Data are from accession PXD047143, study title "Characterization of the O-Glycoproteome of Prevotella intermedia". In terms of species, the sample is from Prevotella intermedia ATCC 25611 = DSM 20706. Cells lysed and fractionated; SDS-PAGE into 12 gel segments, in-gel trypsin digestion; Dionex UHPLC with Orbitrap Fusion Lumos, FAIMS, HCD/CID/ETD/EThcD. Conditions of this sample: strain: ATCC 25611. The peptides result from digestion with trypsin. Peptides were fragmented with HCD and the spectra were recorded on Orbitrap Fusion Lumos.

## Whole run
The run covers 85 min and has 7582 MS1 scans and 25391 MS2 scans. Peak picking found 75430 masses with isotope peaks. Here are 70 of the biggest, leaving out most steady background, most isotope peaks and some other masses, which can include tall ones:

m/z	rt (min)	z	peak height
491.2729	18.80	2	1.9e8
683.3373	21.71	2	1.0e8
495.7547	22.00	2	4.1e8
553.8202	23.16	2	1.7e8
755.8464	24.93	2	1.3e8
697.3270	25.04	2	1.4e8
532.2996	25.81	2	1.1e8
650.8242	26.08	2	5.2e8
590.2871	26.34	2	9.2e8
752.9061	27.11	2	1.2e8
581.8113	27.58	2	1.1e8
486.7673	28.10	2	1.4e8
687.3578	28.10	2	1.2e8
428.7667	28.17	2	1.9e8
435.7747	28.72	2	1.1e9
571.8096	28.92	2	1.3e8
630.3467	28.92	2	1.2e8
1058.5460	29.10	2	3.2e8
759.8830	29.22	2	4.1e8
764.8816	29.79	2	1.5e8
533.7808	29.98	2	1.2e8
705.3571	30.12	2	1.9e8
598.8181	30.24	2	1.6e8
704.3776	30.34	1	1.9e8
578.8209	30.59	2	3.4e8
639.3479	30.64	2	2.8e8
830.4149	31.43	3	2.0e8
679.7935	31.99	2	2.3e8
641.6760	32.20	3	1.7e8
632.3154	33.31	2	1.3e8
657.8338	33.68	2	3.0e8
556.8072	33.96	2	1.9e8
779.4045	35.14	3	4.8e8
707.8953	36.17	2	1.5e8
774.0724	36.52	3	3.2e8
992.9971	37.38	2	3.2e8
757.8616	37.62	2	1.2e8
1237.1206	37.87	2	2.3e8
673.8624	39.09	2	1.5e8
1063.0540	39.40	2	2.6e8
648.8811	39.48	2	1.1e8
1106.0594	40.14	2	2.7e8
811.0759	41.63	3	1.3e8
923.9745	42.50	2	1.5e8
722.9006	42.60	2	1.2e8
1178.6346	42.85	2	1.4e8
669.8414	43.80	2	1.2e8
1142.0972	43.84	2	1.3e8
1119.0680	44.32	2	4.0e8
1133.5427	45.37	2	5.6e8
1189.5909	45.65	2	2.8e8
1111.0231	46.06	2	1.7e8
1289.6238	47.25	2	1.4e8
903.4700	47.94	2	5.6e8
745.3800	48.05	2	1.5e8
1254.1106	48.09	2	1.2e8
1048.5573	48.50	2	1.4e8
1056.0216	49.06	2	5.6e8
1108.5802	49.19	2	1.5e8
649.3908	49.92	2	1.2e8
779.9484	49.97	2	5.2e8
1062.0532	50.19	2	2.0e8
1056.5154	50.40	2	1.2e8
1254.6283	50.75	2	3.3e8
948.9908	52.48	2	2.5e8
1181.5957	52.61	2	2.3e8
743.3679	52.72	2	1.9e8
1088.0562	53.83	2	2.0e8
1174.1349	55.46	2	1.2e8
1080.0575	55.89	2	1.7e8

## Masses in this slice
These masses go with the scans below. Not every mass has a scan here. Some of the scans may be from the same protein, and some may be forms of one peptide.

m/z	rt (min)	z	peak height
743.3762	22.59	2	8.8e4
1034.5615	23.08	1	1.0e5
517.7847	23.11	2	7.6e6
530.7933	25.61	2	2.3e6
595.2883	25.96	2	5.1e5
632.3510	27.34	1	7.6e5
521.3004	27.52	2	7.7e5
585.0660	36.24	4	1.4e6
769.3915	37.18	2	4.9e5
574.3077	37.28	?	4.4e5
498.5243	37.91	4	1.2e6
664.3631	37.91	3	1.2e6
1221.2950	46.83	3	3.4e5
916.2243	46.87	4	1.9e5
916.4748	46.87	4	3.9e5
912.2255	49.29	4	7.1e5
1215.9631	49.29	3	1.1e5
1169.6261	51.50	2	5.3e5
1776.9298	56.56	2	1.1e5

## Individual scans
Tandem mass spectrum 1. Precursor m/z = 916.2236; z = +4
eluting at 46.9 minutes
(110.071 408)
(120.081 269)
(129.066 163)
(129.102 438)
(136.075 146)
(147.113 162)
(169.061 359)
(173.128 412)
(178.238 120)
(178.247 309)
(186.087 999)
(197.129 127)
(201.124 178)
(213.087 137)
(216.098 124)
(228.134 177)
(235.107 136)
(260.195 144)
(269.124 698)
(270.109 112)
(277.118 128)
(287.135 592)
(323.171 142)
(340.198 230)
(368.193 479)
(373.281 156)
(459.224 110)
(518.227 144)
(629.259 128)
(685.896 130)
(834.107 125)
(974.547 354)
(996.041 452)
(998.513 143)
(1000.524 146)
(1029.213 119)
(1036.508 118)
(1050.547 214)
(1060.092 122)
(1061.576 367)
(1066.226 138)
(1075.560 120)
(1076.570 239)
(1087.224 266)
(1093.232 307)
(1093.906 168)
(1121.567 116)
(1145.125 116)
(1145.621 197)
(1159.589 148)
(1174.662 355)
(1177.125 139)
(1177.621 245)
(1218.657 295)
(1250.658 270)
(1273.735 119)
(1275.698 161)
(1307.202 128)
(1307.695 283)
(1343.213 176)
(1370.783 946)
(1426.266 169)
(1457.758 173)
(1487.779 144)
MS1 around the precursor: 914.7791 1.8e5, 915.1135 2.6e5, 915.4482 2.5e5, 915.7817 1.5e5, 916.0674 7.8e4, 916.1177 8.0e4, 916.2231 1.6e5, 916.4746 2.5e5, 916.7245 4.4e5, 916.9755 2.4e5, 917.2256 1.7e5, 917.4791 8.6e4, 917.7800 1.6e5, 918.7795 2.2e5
Plausible peptides:
1. GQTVQSFETALFSM[+15.9949]KPGEISHPVLSPFGYHIIK (99%)
Explained peaks: 110.071 -> imm H; 120.081 -> imm F; 129.102 -> y1-H2O; 136.075 -> imm Y; 147.113 -> y1; 169.061 -> b2-NH3; 173.128 -> internal-TV-CO; 186.087 -> b2; 197.129 -> internal-PV; 201.124 -> internal-TV; 216.098 -> internal-QS; 228.134 -> internal-VQ; 235.107 -> internal-SF; 260.195 -> y2; 269.124 -> b3-H2O; 270.109 -> b3-NH3; 277.118 -> internal-FE; 287.135 -> b3; 368.193 -> b4-H2O; 373.281 -> y3; 685.896 -> y12²⁺; 834.107 -> y22³⁺; 974.547 -> y8; 996.041 -> y18²⁺; 1060.092 -> y19²⁺; 1061.576 -> y9; 1145.125 -> y21-CH4SO²⁺; 1145.621 -> y21-CH4SO²⁺ iso1; 1174.662 -> y10; 1177.125 -> y21²⁺; 1177.621 -> y21²⁺ iso1; 1218.657 -> y22-CH4SO²⁺; 1250.658 -> y22²⁺; 1273.735 -> y11; 1307.202 -> y23²⁺; 1307.695 -> y23²⁺ iso1; 1370.783 -> y12; 1457.758 -> y26²⁺

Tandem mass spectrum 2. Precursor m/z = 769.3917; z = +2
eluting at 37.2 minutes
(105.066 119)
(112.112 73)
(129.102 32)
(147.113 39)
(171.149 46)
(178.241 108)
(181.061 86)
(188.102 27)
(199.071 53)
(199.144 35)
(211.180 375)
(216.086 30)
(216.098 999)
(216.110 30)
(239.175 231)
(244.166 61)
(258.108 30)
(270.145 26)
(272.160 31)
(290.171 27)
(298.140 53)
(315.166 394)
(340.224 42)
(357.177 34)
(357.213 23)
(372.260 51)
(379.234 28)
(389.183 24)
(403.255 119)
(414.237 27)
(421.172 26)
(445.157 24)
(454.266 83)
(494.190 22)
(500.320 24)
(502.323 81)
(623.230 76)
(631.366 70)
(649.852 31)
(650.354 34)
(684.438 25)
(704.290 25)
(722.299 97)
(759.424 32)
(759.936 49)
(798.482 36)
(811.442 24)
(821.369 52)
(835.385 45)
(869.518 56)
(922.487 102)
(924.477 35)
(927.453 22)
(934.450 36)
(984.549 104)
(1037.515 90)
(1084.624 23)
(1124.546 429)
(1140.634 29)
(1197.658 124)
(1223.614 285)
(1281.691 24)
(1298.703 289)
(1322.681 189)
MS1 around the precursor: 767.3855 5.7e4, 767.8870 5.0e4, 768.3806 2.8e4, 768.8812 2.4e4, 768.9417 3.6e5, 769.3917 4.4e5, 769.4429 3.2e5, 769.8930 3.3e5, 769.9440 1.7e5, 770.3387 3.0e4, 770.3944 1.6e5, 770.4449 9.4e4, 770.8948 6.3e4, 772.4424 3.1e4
Plausible peptides:
1. SQVVSDYQEVLE[+14.0157]K (90%)
Explained peaks: 129.102 -> y1-H2O; 147.113 -> y1; 171.149 -> internal-VV-CO; 188.102 -> a2; 199.071 -> b2-NH3; 199.144 -> internal-VV; 216.098 -> b2; 258.108 -> internal-QE; 272.160 -> y2-H2O; 290.171 -> y2; 298.140 -> b3-NH3; 315.166 -> b3; 357.177 -> internal-QEV; 403.255 -> y3; 414.237 -> b4; 421.172 -> internal-YQE; 494.190 -> internal-SDYQ; 502.323 -> y4; 631.366 -> y5; 759.424 -> y6; 922.487 -> y7; 1037.515 -> y8; 1124.546 -> y9; 1223.614 -> y10; 1322.681 -> y11

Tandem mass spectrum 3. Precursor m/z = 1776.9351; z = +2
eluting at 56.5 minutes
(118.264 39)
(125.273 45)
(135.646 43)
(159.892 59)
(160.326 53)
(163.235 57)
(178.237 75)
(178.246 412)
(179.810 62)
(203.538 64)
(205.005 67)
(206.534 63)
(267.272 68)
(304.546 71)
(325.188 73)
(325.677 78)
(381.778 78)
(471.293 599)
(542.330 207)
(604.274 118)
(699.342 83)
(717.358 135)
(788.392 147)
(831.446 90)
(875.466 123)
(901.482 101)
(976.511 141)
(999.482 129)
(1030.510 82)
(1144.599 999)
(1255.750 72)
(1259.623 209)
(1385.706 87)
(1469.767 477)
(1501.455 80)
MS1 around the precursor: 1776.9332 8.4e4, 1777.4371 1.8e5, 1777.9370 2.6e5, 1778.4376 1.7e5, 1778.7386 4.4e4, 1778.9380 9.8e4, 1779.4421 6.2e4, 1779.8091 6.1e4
Plausible peptides:
1. AIGPYSQAIEANGLVITSGQLPIDPATGEFAPGGIK (90%)
Explained peaks: 325.188 -> internal-PGGI; 471.293 -> y5; 542.330 -> y6; 699.342 -> b7-H2O; 717.358 -> b7; 788.392 -> b8; 875.466 -> y9; 901.482 -> b9; 976.511 -> y10; 1144.599 -> y12; 1259.623 -> y13; 1385.706 -> b14; 1469.767 -> y15

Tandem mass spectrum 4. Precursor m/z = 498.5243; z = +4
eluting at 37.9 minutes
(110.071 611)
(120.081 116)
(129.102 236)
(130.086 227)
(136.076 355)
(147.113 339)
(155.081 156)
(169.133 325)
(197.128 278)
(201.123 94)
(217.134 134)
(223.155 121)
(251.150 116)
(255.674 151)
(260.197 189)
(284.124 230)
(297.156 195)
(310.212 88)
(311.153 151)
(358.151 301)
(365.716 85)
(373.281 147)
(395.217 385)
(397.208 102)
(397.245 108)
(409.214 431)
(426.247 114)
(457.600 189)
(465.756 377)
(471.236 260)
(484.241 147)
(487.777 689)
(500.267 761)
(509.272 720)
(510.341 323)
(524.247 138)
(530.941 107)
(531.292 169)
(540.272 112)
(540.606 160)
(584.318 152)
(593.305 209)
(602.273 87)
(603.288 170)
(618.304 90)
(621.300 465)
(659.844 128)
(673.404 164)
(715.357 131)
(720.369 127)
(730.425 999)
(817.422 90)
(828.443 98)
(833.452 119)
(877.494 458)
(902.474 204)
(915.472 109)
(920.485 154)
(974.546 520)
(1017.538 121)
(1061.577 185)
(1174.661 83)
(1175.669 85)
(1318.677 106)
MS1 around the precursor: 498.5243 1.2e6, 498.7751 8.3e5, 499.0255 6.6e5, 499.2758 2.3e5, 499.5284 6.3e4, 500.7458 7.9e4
Against scan 1, the neutral mass is about 1670.80 Da lighter. Recurring here: scan 1's y1, y2, y3, y8, y9 and y10.
Plausible peptides:
1. PGEISHPVLSPFGYHIIK (99%)
Explained peaks: 110.071 -> imm H; 120.081 -> imm F; 129.102 -> y1-H2O; 130.086 -> y1-NH3; 136.076 -> imm Y; 147.113 -> y1; 155.081 -> b2; 169.133 -> internal-PV-CO; 197.128 -> internal-PV; 201.123 -> internal-IS; 223.155 -> internal-HI-CO; 251.150 -> internal-HI; 255.674 -> y4²⁺; 260.197 -> y2; 284.124 -> b3; 310.212 -> internal-PVL; 311.153 -> b6²⁺; 358.151 -> internal-GYH; 365.716 -> y6²⁺; 373.281 -> y3; 397.208 -> b4; 397.245 -> internal-PVLS; 409.214 -> b8²⁺; 457.600 -> y12³⁺; 465.756 -> b9²⁺; 471.236 -> internal-GYHI; 484.241 -> b5; 487.777 -> y8²⁺; 500.267 -> b10-H2O²⁺; 509.272 -> b10²⁺; 510.341 -> y4; 531.292 -> y9²⁺; 540.272 -> b15³⁺; 540.606 -> b15³⁺ iso1; 593.305 -> a6; 602.273 -> internal-PFGYH; 603.288 -> b6-H2O; 621.300 -> b6; 659.844 -> b13²⁺; 673.404 -> y5; 715.357 -> internal-PFGYHI; 730.425 -> y6; 817.422 -> b8; 877.494 -> y7; 974.546 -> y8; 1017.538 -> b10; 1061.577 -> y9; 1174.661 -> y10; 1175.669 -> y10 iso1; 1318.677 -> b13

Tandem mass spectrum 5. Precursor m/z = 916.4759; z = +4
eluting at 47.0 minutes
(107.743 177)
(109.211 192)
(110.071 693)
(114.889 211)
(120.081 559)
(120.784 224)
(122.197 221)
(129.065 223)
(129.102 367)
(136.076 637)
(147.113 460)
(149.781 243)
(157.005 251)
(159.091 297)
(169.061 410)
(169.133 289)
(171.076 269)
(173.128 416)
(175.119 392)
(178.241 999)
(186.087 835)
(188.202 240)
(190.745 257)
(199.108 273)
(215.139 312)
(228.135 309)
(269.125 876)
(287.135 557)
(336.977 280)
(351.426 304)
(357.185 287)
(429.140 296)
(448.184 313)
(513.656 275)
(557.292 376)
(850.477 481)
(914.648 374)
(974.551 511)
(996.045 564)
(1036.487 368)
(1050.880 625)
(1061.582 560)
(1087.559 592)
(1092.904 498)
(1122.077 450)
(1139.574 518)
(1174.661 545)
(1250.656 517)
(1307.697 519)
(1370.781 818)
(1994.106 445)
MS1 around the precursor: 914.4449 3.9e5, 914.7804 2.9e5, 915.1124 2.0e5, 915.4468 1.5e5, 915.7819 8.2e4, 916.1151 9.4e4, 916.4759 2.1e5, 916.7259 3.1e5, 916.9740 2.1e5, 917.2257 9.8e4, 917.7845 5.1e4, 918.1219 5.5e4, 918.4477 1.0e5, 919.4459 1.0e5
Plausible peptides:
1. GQTVQSFETALFSM[+15.9949]KPGEISHPVLSPFGYHIIK isolated at M+1 (90%)
Explained peaks: 110.071 -> imm H; 120.081 -> imm F; 129.102 -> y1-H2O; 136.076 -> imm Y; 147.113 -> y1; 169.061 -> b2-NH3; 186.087 -> b2; 228.135 -> internal-VQ; 269.125 -> b3-H2O; 287.135 -> b3; 974.551 -> y8; 996.045 -> y18²⁺; 1061.582 -> y9; 1092.904 -> y29³⁺; 1174.661 -> y10; 1250.656 -> y22²⁺; 1370.781 -> y12

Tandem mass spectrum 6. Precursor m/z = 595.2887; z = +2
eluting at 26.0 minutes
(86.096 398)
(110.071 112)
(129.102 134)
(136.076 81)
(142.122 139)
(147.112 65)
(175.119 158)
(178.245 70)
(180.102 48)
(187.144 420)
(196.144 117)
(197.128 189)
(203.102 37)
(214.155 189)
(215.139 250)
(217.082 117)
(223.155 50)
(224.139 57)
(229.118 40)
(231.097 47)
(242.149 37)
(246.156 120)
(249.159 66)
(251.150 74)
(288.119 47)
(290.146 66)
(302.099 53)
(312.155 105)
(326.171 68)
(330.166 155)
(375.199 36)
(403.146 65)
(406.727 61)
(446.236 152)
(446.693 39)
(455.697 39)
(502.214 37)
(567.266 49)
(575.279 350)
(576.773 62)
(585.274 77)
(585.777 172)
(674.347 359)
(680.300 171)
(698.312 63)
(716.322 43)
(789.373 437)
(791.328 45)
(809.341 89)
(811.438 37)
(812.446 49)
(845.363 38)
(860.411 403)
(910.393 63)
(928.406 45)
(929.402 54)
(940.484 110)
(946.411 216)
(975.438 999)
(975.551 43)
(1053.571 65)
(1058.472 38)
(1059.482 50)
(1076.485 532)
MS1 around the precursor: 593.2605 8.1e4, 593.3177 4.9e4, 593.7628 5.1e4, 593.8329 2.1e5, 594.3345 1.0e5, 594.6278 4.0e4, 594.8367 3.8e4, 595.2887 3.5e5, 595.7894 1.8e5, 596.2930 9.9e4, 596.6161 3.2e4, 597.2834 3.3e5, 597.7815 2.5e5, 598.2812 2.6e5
Plausible peptides:
1. ITDADVEAEAR (99%)
Explained peaks: 86.096 -> imm L/I; 175.119 -> y1; 187.144 -> a2; 197.128 -> b2-H2O; 215.139 -> b2; 217.082 -> internal-TD; 229.118 -> internal-VE; 246.156 -> y2; 288.119 -> internal-TDA; 302.099 -> internal-DAD; 312.155 -> b3-H2O; 330.166 -> b3; 375.199 -> y3; 403.146 -> internal-TDAD; 446.236 -> y4; 575.279 -> y5; 674.347 -> y6; 789.373 -> y7; 860.411 -> y8; 975.438 -> y9; 1058.472 -> y10-H2O; 1059.482 -> y10-H2O iso1; 1076.485 -> y10

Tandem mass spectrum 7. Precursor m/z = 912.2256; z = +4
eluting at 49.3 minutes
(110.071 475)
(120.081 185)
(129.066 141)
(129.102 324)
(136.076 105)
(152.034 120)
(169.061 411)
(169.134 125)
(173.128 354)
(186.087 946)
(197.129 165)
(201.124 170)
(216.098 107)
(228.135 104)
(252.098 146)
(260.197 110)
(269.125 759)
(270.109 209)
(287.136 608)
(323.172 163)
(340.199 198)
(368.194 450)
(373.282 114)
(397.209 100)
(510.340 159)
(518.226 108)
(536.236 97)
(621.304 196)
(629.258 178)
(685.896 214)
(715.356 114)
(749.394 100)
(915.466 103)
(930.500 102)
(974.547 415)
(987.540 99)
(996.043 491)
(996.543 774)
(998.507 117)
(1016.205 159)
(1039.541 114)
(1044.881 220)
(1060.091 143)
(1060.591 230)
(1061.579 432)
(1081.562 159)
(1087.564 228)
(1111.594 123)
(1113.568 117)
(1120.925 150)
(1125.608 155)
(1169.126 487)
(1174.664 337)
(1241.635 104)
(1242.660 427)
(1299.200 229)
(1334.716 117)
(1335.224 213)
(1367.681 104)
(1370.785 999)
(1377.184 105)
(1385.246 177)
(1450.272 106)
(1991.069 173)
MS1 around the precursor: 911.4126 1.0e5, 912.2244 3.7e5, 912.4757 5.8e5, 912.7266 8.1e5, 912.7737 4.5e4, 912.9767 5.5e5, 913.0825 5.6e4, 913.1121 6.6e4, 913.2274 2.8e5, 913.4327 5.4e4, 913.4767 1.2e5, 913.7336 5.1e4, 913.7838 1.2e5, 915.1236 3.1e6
Compared with scan 1, the neutral mass is about 15.99 Da lighter. The peaks in common include that scan's y3, y8, y9, y10, y12, y12²⁺, y18²⁺ and y19²⁺. Moved by the same mass, divided by the ion's charge: that scan's y21²⁺ to 1169.126, y22²⁺ to 1242.660, y23²⁺ to 1299.200.
Plausible peptides:
1. GQTVQSFETALFSMKPGEISHPVLSPFGYHIIK (99%)
Explained peaks: 110.071 -> imm H; 120.081 -> imm F; 129.102 -> y1-H2O; 136.076 -> imm Y; 169.061 -> b2-NH3; 169.134 -> internal-PV-CO; 173.128 -> internal-TV-CO; 186.087 -> b2; 197.129 -> internal-PV; 201.124 -> internal-TV; 216.098 -> internal-QS; 228.135 -> internal-VQ; 260.197 -> y2; 269.125 -> b3-H2O; 270.109 -> b3-NH3; 287.136 -> b3; 368.194 -> b4-H2O; 373.282 -> y3; 397.209 -> internal-PGEI; 510.340 -> y4; 621.304 -> internal-PGEISH; 685.896 -> y12²⁺; 715.356 -> internal-PFGYHI; 974.547 -> y8; 996.043 -> y18²⁺; 996.543 -> y18²⁺ iso1; 1044.881 -> y28³⁺; 1060.091 -> y19²⁺; 1060.591 -> y19²⁺ iso1; 1061.579 -> y9; 1087.564 -> y29³⁺; 1125.608 -> y20²⁺; 1169.126 -> y21²⁺; 1174.664 -> y10; 1242.660 -> y22²⁺; 1299.200 -> y23²⁺; 1334.716 -> y24²⁺; 1335.224 -> y24²⁺ iso1; 1370.785 -> y12; 1385.246 -> y25²⁺; 1991.069 -> y18

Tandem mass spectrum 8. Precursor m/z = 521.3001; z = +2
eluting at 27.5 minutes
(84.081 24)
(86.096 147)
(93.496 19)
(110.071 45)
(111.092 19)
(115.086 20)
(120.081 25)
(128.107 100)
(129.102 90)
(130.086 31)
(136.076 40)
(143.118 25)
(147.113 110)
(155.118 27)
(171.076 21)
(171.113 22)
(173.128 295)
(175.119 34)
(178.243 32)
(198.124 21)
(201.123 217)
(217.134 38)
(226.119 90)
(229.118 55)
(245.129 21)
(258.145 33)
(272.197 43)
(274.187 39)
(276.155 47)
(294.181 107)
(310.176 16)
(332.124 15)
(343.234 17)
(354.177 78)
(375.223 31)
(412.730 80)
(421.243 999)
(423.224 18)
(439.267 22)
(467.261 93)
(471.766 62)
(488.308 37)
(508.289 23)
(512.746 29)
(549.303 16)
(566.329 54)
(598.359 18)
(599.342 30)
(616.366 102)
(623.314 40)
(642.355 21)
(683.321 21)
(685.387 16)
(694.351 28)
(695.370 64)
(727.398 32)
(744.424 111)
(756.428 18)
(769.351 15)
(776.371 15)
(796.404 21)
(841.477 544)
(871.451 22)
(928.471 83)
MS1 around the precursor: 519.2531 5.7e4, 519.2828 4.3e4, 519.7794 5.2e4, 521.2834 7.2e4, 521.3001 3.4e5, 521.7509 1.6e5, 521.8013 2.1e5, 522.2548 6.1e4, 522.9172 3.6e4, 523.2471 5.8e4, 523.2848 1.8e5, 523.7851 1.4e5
Plausible peptides:
1. VTPQQLVEK (99%)
Explained peaks: 84.081 -> imm K-NH3; 86.096 -> imm L/I; 129.102 -> y1-H2O; 130.086 -> y1-NH3; 147.113 -> y1; 173.128 -> a2; 198.124 -> internal-PQ-CO; 201.123 -> b2; 226.119 -> internal-PQ; 229.118 -> internal-VE; 258.145 -> y2-H2O; 276.155 -> y2; 354.177 -> internal-PQQ; 375.223 -> y3; 412.730 -> y7-NH3²⁺; 421.243 -> y7²⁺; 467.261 -> internal-PQQL; 471.766 -> y8²⁺; 488.308 -> y4; 566.329 -> internal-PQQLV; 598.359 -> y5-H2O; 599.342 -> y5-NH3; 616.366 -> y5; 695.370 -> internal-PQQLVE; 727.398 -> y6-NH3; 744.424 -> y6; 841.477 -> y7

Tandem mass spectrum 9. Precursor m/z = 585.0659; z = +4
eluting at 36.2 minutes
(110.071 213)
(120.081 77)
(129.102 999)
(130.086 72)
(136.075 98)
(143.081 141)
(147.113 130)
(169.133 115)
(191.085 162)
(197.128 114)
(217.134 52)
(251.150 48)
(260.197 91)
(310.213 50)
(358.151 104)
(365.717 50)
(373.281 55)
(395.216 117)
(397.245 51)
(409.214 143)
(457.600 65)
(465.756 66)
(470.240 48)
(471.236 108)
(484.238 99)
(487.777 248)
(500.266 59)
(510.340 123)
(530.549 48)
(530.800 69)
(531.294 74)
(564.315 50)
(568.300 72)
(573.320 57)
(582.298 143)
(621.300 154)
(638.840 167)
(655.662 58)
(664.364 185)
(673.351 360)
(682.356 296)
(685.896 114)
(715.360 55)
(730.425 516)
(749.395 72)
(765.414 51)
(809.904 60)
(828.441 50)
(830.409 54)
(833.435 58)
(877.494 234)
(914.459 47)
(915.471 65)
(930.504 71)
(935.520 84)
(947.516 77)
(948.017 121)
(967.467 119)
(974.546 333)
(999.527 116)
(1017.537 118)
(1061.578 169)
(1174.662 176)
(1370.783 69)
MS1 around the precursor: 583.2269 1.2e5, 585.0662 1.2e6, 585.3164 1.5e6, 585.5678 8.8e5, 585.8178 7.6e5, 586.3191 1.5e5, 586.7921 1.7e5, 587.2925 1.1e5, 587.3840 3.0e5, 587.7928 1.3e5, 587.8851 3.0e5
Against scan 4, this peptide measures about 346.17 Da heavier. The peaks in common include scan 4's y6²⁺, y7, y8, y8²⁺, y9, y9²⁺, y10 and y12³⁺. Moved by the same mass, divided by the ion's charge: that scan's b5 to 830.409 (b8 here), b6 to 967.467 (b9 here), b6²⁺ to 484.238 (b9²⁺ here), b8²⁺ to 582.298 (b11²⁺ here), b9²⁺ to 638.840 (b12²⁺ here).
Plausible peptides:
1. SMKPGEISHPVLSPFGYHIIK (99%)
Explained peaks: 110.071 -> imm H; 120.081 -> imm F; 129.102 -> y1-H2O; 130.086 -> y1-NH3; 136.075 -> imm Y; 147.113 -> y1; 169.133 -> internal-PV-CO; 191.085 -> a2; 197.128 -> internal-PV; 251.150 -> internal-HI; 260.197 -> y2; 310.213 -> internal-PVL; 358.151 -> internal-GYH; 365.717 -> y6²⁺; 373.281 -> y3; 397.245 -> internal-PVLS; 457.600 -> y12³⁺; 471.236 -> internal-GYHI; 484.238 -> b9²⁺; 487.777 -> y8²⁺; 510.340 -> y4; 530.549 -> y19⁴⁺; 530.800 -> y19⁴⁺ iso1; 531.294 -> y9²⁺; 582.298 -> b11²⁺; 621.300 -> internal-PGEISH; 638.840 -> b12²⁺; 655.662 -> b18³⁺; 664.364 -> y18³⁺; 673.351 -> b13-H2O²⁺; 682.356 -> b13²⁺; 685.896 -> y12²⁺; 715.360 -> internal-PFGYHI; 730.425 -> y6; 830.409 -> b8; 877.494 -> y7; 914.459 -> b17²⁺; 947.516 -> y17²⁺; 948.017 -> y17²⁺ iso1; 967.467 -> b9; 974.546 -> y8; 1061.578 -> y9; 1174.662 -> y10; 1370.783 -> y12

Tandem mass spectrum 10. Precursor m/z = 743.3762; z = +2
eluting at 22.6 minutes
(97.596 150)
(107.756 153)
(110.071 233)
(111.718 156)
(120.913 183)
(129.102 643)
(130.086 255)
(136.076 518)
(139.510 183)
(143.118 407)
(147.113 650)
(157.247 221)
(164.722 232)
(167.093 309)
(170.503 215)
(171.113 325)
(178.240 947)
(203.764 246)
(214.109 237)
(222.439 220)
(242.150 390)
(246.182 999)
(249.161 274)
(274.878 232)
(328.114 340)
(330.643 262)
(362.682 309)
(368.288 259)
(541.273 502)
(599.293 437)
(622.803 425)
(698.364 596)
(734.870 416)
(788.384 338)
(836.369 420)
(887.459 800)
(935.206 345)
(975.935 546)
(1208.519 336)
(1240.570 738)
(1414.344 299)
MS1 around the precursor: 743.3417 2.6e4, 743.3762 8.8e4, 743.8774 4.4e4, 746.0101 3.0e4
Plausible peptides:
1. GIAYH[+57.0215]VQNQGDVK (90%)
Explained peaks: 110.071 -> imm H; 129.102 -> y1-H2O; 130.086 -> y1-NH3; 136.076 -> imm Y; 143.118 -> a2; 147.113 -> y1; 171.113 -> b2; 242.150 -> b3; 246.182 -> y2; 541.273 -> y9²⁺; 599.293 -> b5; 622.803 -> y10²⁺; 698.364 -> b6; 788.384 -> y7; 887.459 -> y8; 1240.570 -> b11

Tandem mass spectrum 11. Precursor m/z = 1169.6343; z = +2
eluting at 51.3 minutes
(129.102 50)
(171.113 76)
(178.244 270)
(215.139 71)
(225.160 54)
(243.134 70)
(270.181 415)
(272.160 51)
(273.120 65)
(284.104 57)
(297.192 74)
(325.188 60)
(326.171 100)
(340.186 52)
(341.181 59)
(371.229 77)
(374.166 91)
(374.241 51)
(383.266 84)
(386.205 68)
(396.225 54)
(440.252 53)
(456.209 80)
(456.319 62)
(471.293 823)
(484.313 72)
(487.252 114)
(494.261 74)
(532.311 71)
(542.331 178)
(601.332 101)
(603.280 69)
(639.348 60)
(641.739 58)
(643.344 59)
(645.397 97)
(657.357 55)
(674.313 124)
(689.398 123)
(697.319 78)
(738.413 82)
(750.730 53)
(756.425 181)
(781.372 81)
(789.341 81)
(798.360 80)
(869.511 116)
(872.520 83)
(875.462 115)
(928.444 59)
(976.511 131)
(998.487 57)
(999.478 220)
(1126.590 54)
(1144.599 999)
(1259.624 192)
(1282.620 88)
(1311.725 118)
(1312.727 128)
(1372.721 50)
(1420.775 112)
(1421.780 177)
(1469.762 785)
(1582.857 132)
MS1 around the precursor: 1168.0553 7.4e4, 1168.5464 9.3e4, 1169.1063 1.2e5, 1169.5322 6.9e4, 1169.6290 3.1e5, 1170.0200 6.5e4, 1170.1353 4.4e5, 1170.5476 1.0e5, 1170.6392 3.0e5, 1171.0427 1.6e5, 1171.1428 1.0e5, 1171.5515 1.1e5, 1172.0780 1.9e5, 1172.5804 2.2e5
Compared with scan 3, this peptide measures about 1214.60 Da lighter. The peaks in common include that scan's y5, y6, y9, y10, y12, y13 and y15.
Plausible peptides:
1. GLVITSGQLPIDPATGEFAPGGIK (99%)
Explained peaks: 129.102 -> y1-H2O; 171.113 -> b2; 215.139 -> internal-IT; 270.181 -> b3; 273.120 -> internal-SGQ; 325.188 -> internal-PGGI; 326.171 -> internal-PID; 374.166 -> internal-TSGQ; 374.241 -> y4; 383.266 -> b4; 386.205 -> internal-SGQL; 396.225 -> internal-GQLP; 456.209 -> internal-PATGE; 456.319 -> a5; 471.293 -> y5; 484.313 -> b5; 494.261 -> internal-PIDPA; 542.331 -> y6; 603.280 -> internal-PATGEF; 689.398 -> y7; 738.413 -> b8-H2O; 756.425 -> b8; 869.511 -> b9; 875.462 -> y9; 976.511 -> y10; 1126.590 -> y12-H2O; 1144.599 -> y12; 1259.624 -> y13; 1372.721 -> y14; 1469.762 -> y15; 1582.857 -> y16

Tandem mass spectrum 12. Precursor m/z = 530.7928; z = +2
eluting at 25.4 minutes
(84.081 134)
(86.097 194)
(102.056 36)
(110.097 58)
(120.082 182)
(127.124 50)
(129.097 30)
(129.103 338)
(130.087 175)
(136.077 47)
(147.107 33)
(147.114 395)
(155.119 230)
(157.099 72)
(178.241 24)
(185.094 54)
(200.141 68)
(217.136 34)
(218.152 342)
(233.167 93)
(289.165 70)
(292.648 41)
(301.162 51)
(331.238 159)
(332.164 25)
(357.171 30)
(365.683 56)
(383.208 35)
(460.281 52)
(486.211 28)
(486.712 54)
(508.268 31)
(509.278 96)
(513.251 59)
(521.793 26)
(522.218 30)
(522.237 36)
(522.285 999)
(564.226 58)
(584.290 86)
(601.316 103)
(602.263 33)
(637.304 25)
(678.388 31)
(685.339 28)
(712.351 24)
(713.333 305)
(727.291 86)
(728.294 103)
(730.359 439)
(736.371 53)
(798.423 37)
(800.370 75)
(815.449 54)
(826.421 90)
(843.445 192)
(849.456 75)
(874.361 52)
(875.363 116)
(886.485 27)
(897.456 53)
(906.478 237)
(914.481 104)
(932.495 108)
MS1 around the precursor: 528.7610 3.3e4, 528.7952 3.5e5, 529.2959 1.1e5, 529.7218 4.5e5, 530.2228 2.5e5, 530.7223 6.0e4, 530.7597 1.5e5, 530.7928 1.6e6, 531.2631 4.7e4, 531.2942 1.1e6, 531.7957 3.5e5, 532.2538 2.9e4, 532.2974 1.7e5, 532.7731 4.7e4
Plausible peptides:
1. [+26.0157]-KGGNFAELAK (90%)
Explained peaks: 84.081 -> imm K-NH3; 86.097 -> imm L/I; 102.056 -> imm E; 120.082 -> imm F; 127.124 -> a1; 129.103 -> y1-H2O; 130.087 -> y1-NH3; 147.114 -> y1; 155.119 -> b1; 200.141 -> y2-H2O; 218.152 -> y2; 292.648 -> b6-NH3²⁺; 301.162 -> b6²⁺; 331.238 -> y3; 357.171 -> b7-NH3²⁺; 365.683 -> b7²⁺; 383.208 -> b4; 460.281 -> y4; 513.251 -> b5-NH3; 521.793 -> parent-H2O²⁺; 522.285 -> parent-NH3²⁺; 584.290 -> b6-NH3; 601.316 -> b6; 678.388 -> y6; 712.351 -> b7-H2O; 713.333 -> b7-NH3; 730.359 -> b7; 815.449 -> a8; 826.421 -> b8-NH3; 843.445 -> b8; 849.456 -> y8; 886.485 -> a9; 897.456 -> b9-NH3; 906.478 -> y9; 914.481 -> b9

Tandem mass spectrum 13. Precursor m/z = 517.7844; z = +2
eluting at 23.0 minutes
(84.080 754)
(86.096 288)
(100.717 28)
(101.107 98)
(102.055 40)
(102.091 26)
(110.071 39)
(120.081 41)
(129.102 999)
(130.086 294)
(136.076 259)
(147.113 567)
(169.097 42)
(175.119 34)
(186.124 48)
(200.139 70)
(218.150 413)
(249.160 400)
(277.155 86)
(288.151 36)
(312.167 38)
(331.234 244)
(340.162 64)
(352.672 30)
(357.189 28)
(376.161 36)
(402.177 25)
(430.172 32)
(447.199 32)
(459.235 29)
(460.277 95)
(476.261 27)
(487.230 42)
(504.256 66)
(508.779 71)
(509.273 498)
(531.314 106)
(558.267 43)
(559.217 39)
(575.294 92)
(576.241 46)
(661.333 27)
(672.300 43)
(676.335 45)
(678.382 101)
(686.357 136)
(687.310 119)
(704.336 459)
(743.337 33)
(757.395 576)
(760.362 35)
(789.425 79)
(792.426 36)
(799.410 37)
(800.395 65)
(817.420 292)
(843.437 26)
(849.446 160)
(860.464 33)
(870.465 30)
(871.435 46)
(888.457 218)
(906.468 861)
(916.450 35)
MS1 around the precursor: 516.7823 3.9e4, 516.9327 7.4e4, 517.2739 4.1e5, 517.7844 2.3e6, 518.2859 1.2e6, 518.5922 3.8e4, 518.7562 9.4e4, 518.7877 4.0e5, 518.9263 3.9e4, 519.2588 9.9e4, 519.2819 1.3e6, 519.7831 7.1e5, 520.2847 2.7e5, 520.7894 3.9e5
Compared with scan 12, the neutral mass is about 26.02 Da lighter. The peaks in common include scan 12's y1, y2, y3, y4, y6, y8 and y9. Shifted by that mass, divided by the ion's charge: that scan's b4 to 357.189, b6 to 575.294, b6²⁺ to 288.151, b7 to 704.336, b7²⁺ to 352.672.
Plausible peptides:
1. KGGNFAELAK (99%)
Explained peaks: 84.080 -> imm K-NH3; 86.096 -> imm L/I; 101.107 -> a1; 102.055 -> imm E; 120.081 -> imm F; 129.102 -> y1-H2O; 130.086 -> y1-NH3; 147.113 -> y1; 169.097 -> b2-NH3; 186.124 -> b2; 200.139 -> y2-H2O; 218.150 -> y2; 288.151 -> b6²⁺; 331.234 -> y3; 340.162 -> b4-NH3; 352.672 -> b7²⁺; 357.189 -> b4; 376.161 -> internal-GGNF; 460.277 -> y4; 476.261 -> a5; 487.230 -> b5-NH3; 504.256 -> b5; 508.779 -> parent-H2O²⁺; 509.273 -> parent-NH3²⁺; 531.314 -> y5; 558.267 -> b6-NH3; 575.294 -> b6; 678.382 -> y6; 687.310 -> b7-NH3; 704.336 -> b7; 789.425 -> a8; 792.426 -> y7; 799.410 -> b8-H2O; 800.395 -> b8-NH3; 817.420 -> b8; 849.446 -> y8; 860.464 -> a9; 871.435 -> b9-NH3; 888.457 -> b9; 906.468 -> y9

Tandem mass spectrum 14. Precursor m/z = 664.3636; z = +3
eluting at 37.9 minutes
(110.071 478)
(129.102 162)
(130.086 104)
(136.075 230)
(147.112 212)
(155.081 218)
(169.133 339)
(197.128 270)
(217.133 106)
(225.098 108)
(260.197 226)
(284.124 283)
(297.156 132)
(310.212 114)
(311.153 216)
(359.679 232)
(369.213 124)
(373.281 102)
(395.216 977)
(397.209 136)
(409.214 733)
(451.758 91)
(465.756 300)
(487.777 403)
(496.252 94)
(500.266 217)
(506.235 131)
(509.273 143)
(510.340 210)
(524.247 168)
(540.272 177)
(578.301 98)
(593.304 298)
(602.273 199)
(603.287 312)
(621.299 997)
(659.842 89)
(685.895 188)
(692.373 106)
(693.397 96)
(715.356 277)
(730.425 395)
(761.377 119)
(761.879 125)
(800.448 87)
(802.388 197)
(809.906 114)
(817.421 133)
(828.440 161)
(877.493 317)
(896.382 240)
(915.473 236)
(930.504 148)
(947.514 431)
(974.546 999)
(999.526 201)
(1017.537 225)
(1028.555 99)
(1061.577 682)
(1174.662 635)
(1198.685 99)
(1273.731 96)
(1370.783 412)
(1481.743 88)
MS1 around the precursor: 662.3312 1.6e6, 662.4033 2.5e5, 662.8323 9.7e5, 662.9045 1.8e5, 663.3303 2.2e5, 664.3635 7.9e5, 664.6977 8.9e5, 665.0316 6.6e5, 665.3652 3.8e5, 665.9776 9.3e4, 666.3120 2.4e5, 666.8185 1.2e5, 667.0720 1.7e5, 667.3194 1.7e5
Same neutral mass as scan 4, in a different charge state and at about the same time. The peaks in common include that scan's y3, y4, y6, y7, y8, y8²⁺, y9 and y10.
Plausible peptides:
1. PGEISHPVLSPFGYHIIK (99%)
Explained peaks: 110.071 -> imm H; 129.102 -> y1-H2O; 130.086 -> y1-NH3; 136.075 -> imm Y; 147.112 -> y1; 155.081 -> b2; 169.133 -> internal-PV-CO; 197.128 -> internal-PV; 225.098 -> internal-SH; 260.197 -> y2; 284.124 -> b3; 310.212 -> internal-PVL; 311.153 -> b6²⁺; 359.679 -> b7²⁺; 369.213 -> a4; 373.281 -> y3; 397.209 -> b4; 409.214 -> b8²⁺; 465.756 -> b9²⁺; 487.777 -> y8²⁺; 500.266 -> b10-H2O²⁺; 509.273 -> b10²⁺; 510.340 -> y4; 593.304 -> a6; 602.273 -> internal-PFGYH; 603.287 -> b6-H2O; 621.299 -> b6; 659.842 -> b13²⁺; 685.895 -> y12²⁺; 715.356 -> internal-PFGYHI; 730.425 -> y6; 809.906 -> b15²⁺; 817.421 -> b8; 877.493 -> y7; 930.504 -> b9; 947.514 -> y17²⁺; 974.546 -> y8; 999.526 -> b10-H2O; 1017.537 -> b10; 1061.577 -> y9; 1174.662 -> y10; 1273.731 -> y11; 1370.783 -> y12; 1481.743 -> b14

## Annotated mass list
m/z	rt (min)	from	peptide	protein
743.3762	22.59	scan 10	GIAYH[+57.0215]VQNQGDVK	Peptidylprolyl isomerase (A0A2A6EPW9)
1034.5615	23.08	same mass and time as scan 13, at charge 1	KGGNFAELAK	Peptidylprolyl isomerase (A0A2A6EPW9)
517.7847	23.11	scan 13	KGGNFAELAK	Peptidylprolyl isomerase (A0A2A6EPW9)
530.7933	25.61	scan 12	[+26.0157]-KGGNFAELAK	Peptidylprolyl isomerase (A0A2A6EPW9)
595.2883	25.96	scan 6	ITDADVEAEAR	Peptidylprolyl isomerase (A0A2A6EPW9)
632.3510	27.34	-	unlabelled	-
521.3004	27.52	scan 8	VTPQQLVEK	Peptidylprolyl isomerase (A0A2A6EPW9)
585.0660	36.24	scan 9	SMKPGEISHPVLSPFGYHIIK	Peptidylprolyl isomerase (A0A2A6EPW9)
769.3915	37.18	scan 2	SQVVSDYQEVLE[+14.0157]K	Peptidylprolyl isomerase (A0A2A6EPW9)
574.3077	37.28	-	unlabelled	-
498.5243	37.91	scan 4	PGEISHPVLSPFGYHIIK	Peptidylprolyl isomerase (A0A2A6EPW9)
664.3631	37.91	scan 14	PGEISHPVLSPFGYHIIK	Peptidylprolyl isomerase (A0A2A6EPW9)
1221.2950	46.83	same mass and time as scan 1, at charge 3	GQTVQSFETALFSM[+15.9949]KPGEISHPVLSPFGYHIIK	Peptidylprolyl isomerase (A0A2A6EPW9)
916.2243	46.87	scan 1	GQTVQSFETALFSM[+15.9949]KPGEISHPVLSPFGYHIIK	Peptidylprolyl isomerase (A0A2A6EPW9)
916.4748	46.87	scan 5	GQTVQSFETALFSM[+15.9949]KPGEISHPVLSPFGYHIIK isolated at M+1	Peptidylprolyl isomerase (A0A2A6EPW9)
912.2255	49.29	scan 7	GQTVQSFETALFSMKPGEISHPVLSPFGYHIIK	Peptidylprolyl isomerase (A0A2A6EPW9)
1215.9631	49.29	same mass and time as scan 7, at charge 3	GQTVQSFETALFSMKPGEISHPVLSPFGYHIIK	Peptidylprolyl isomerase (A0A2A6EPW9)
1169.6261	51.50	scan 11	GLVITSGQLPIDPATGEFAPGGIK	Bona fide RidA/YjgF/TdcF/RutC subgroup (A0A0H5B6X0)
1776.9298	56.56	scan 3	AIGPYSQAIEANGLVITSGQLPIDPATGEFAPGGIK	Bona fide RidA/YjgF/TdcF/RutC subgroup (A0A0H5B6X0)

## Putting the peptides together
- Scans 1, 2, 4, 5, 6, 7, 8, 9, 10, 12, 13 and 14: 8 peptides of Peptidylprolyl isomerase (CTM53_03500, A0A2A6EPW9). These scans cover residues 87-97, 148-157, 178-210, 256-264, 328-340 and 423-435 of its 460 residues.
- Scans 3 and 11: 2 peptides of Bona fide RidA/YjgF/TdcF/RutC subgroup (CLI71_01260, A0A0H5B6X0). These scans cover residues 12-47 of its 124 residues.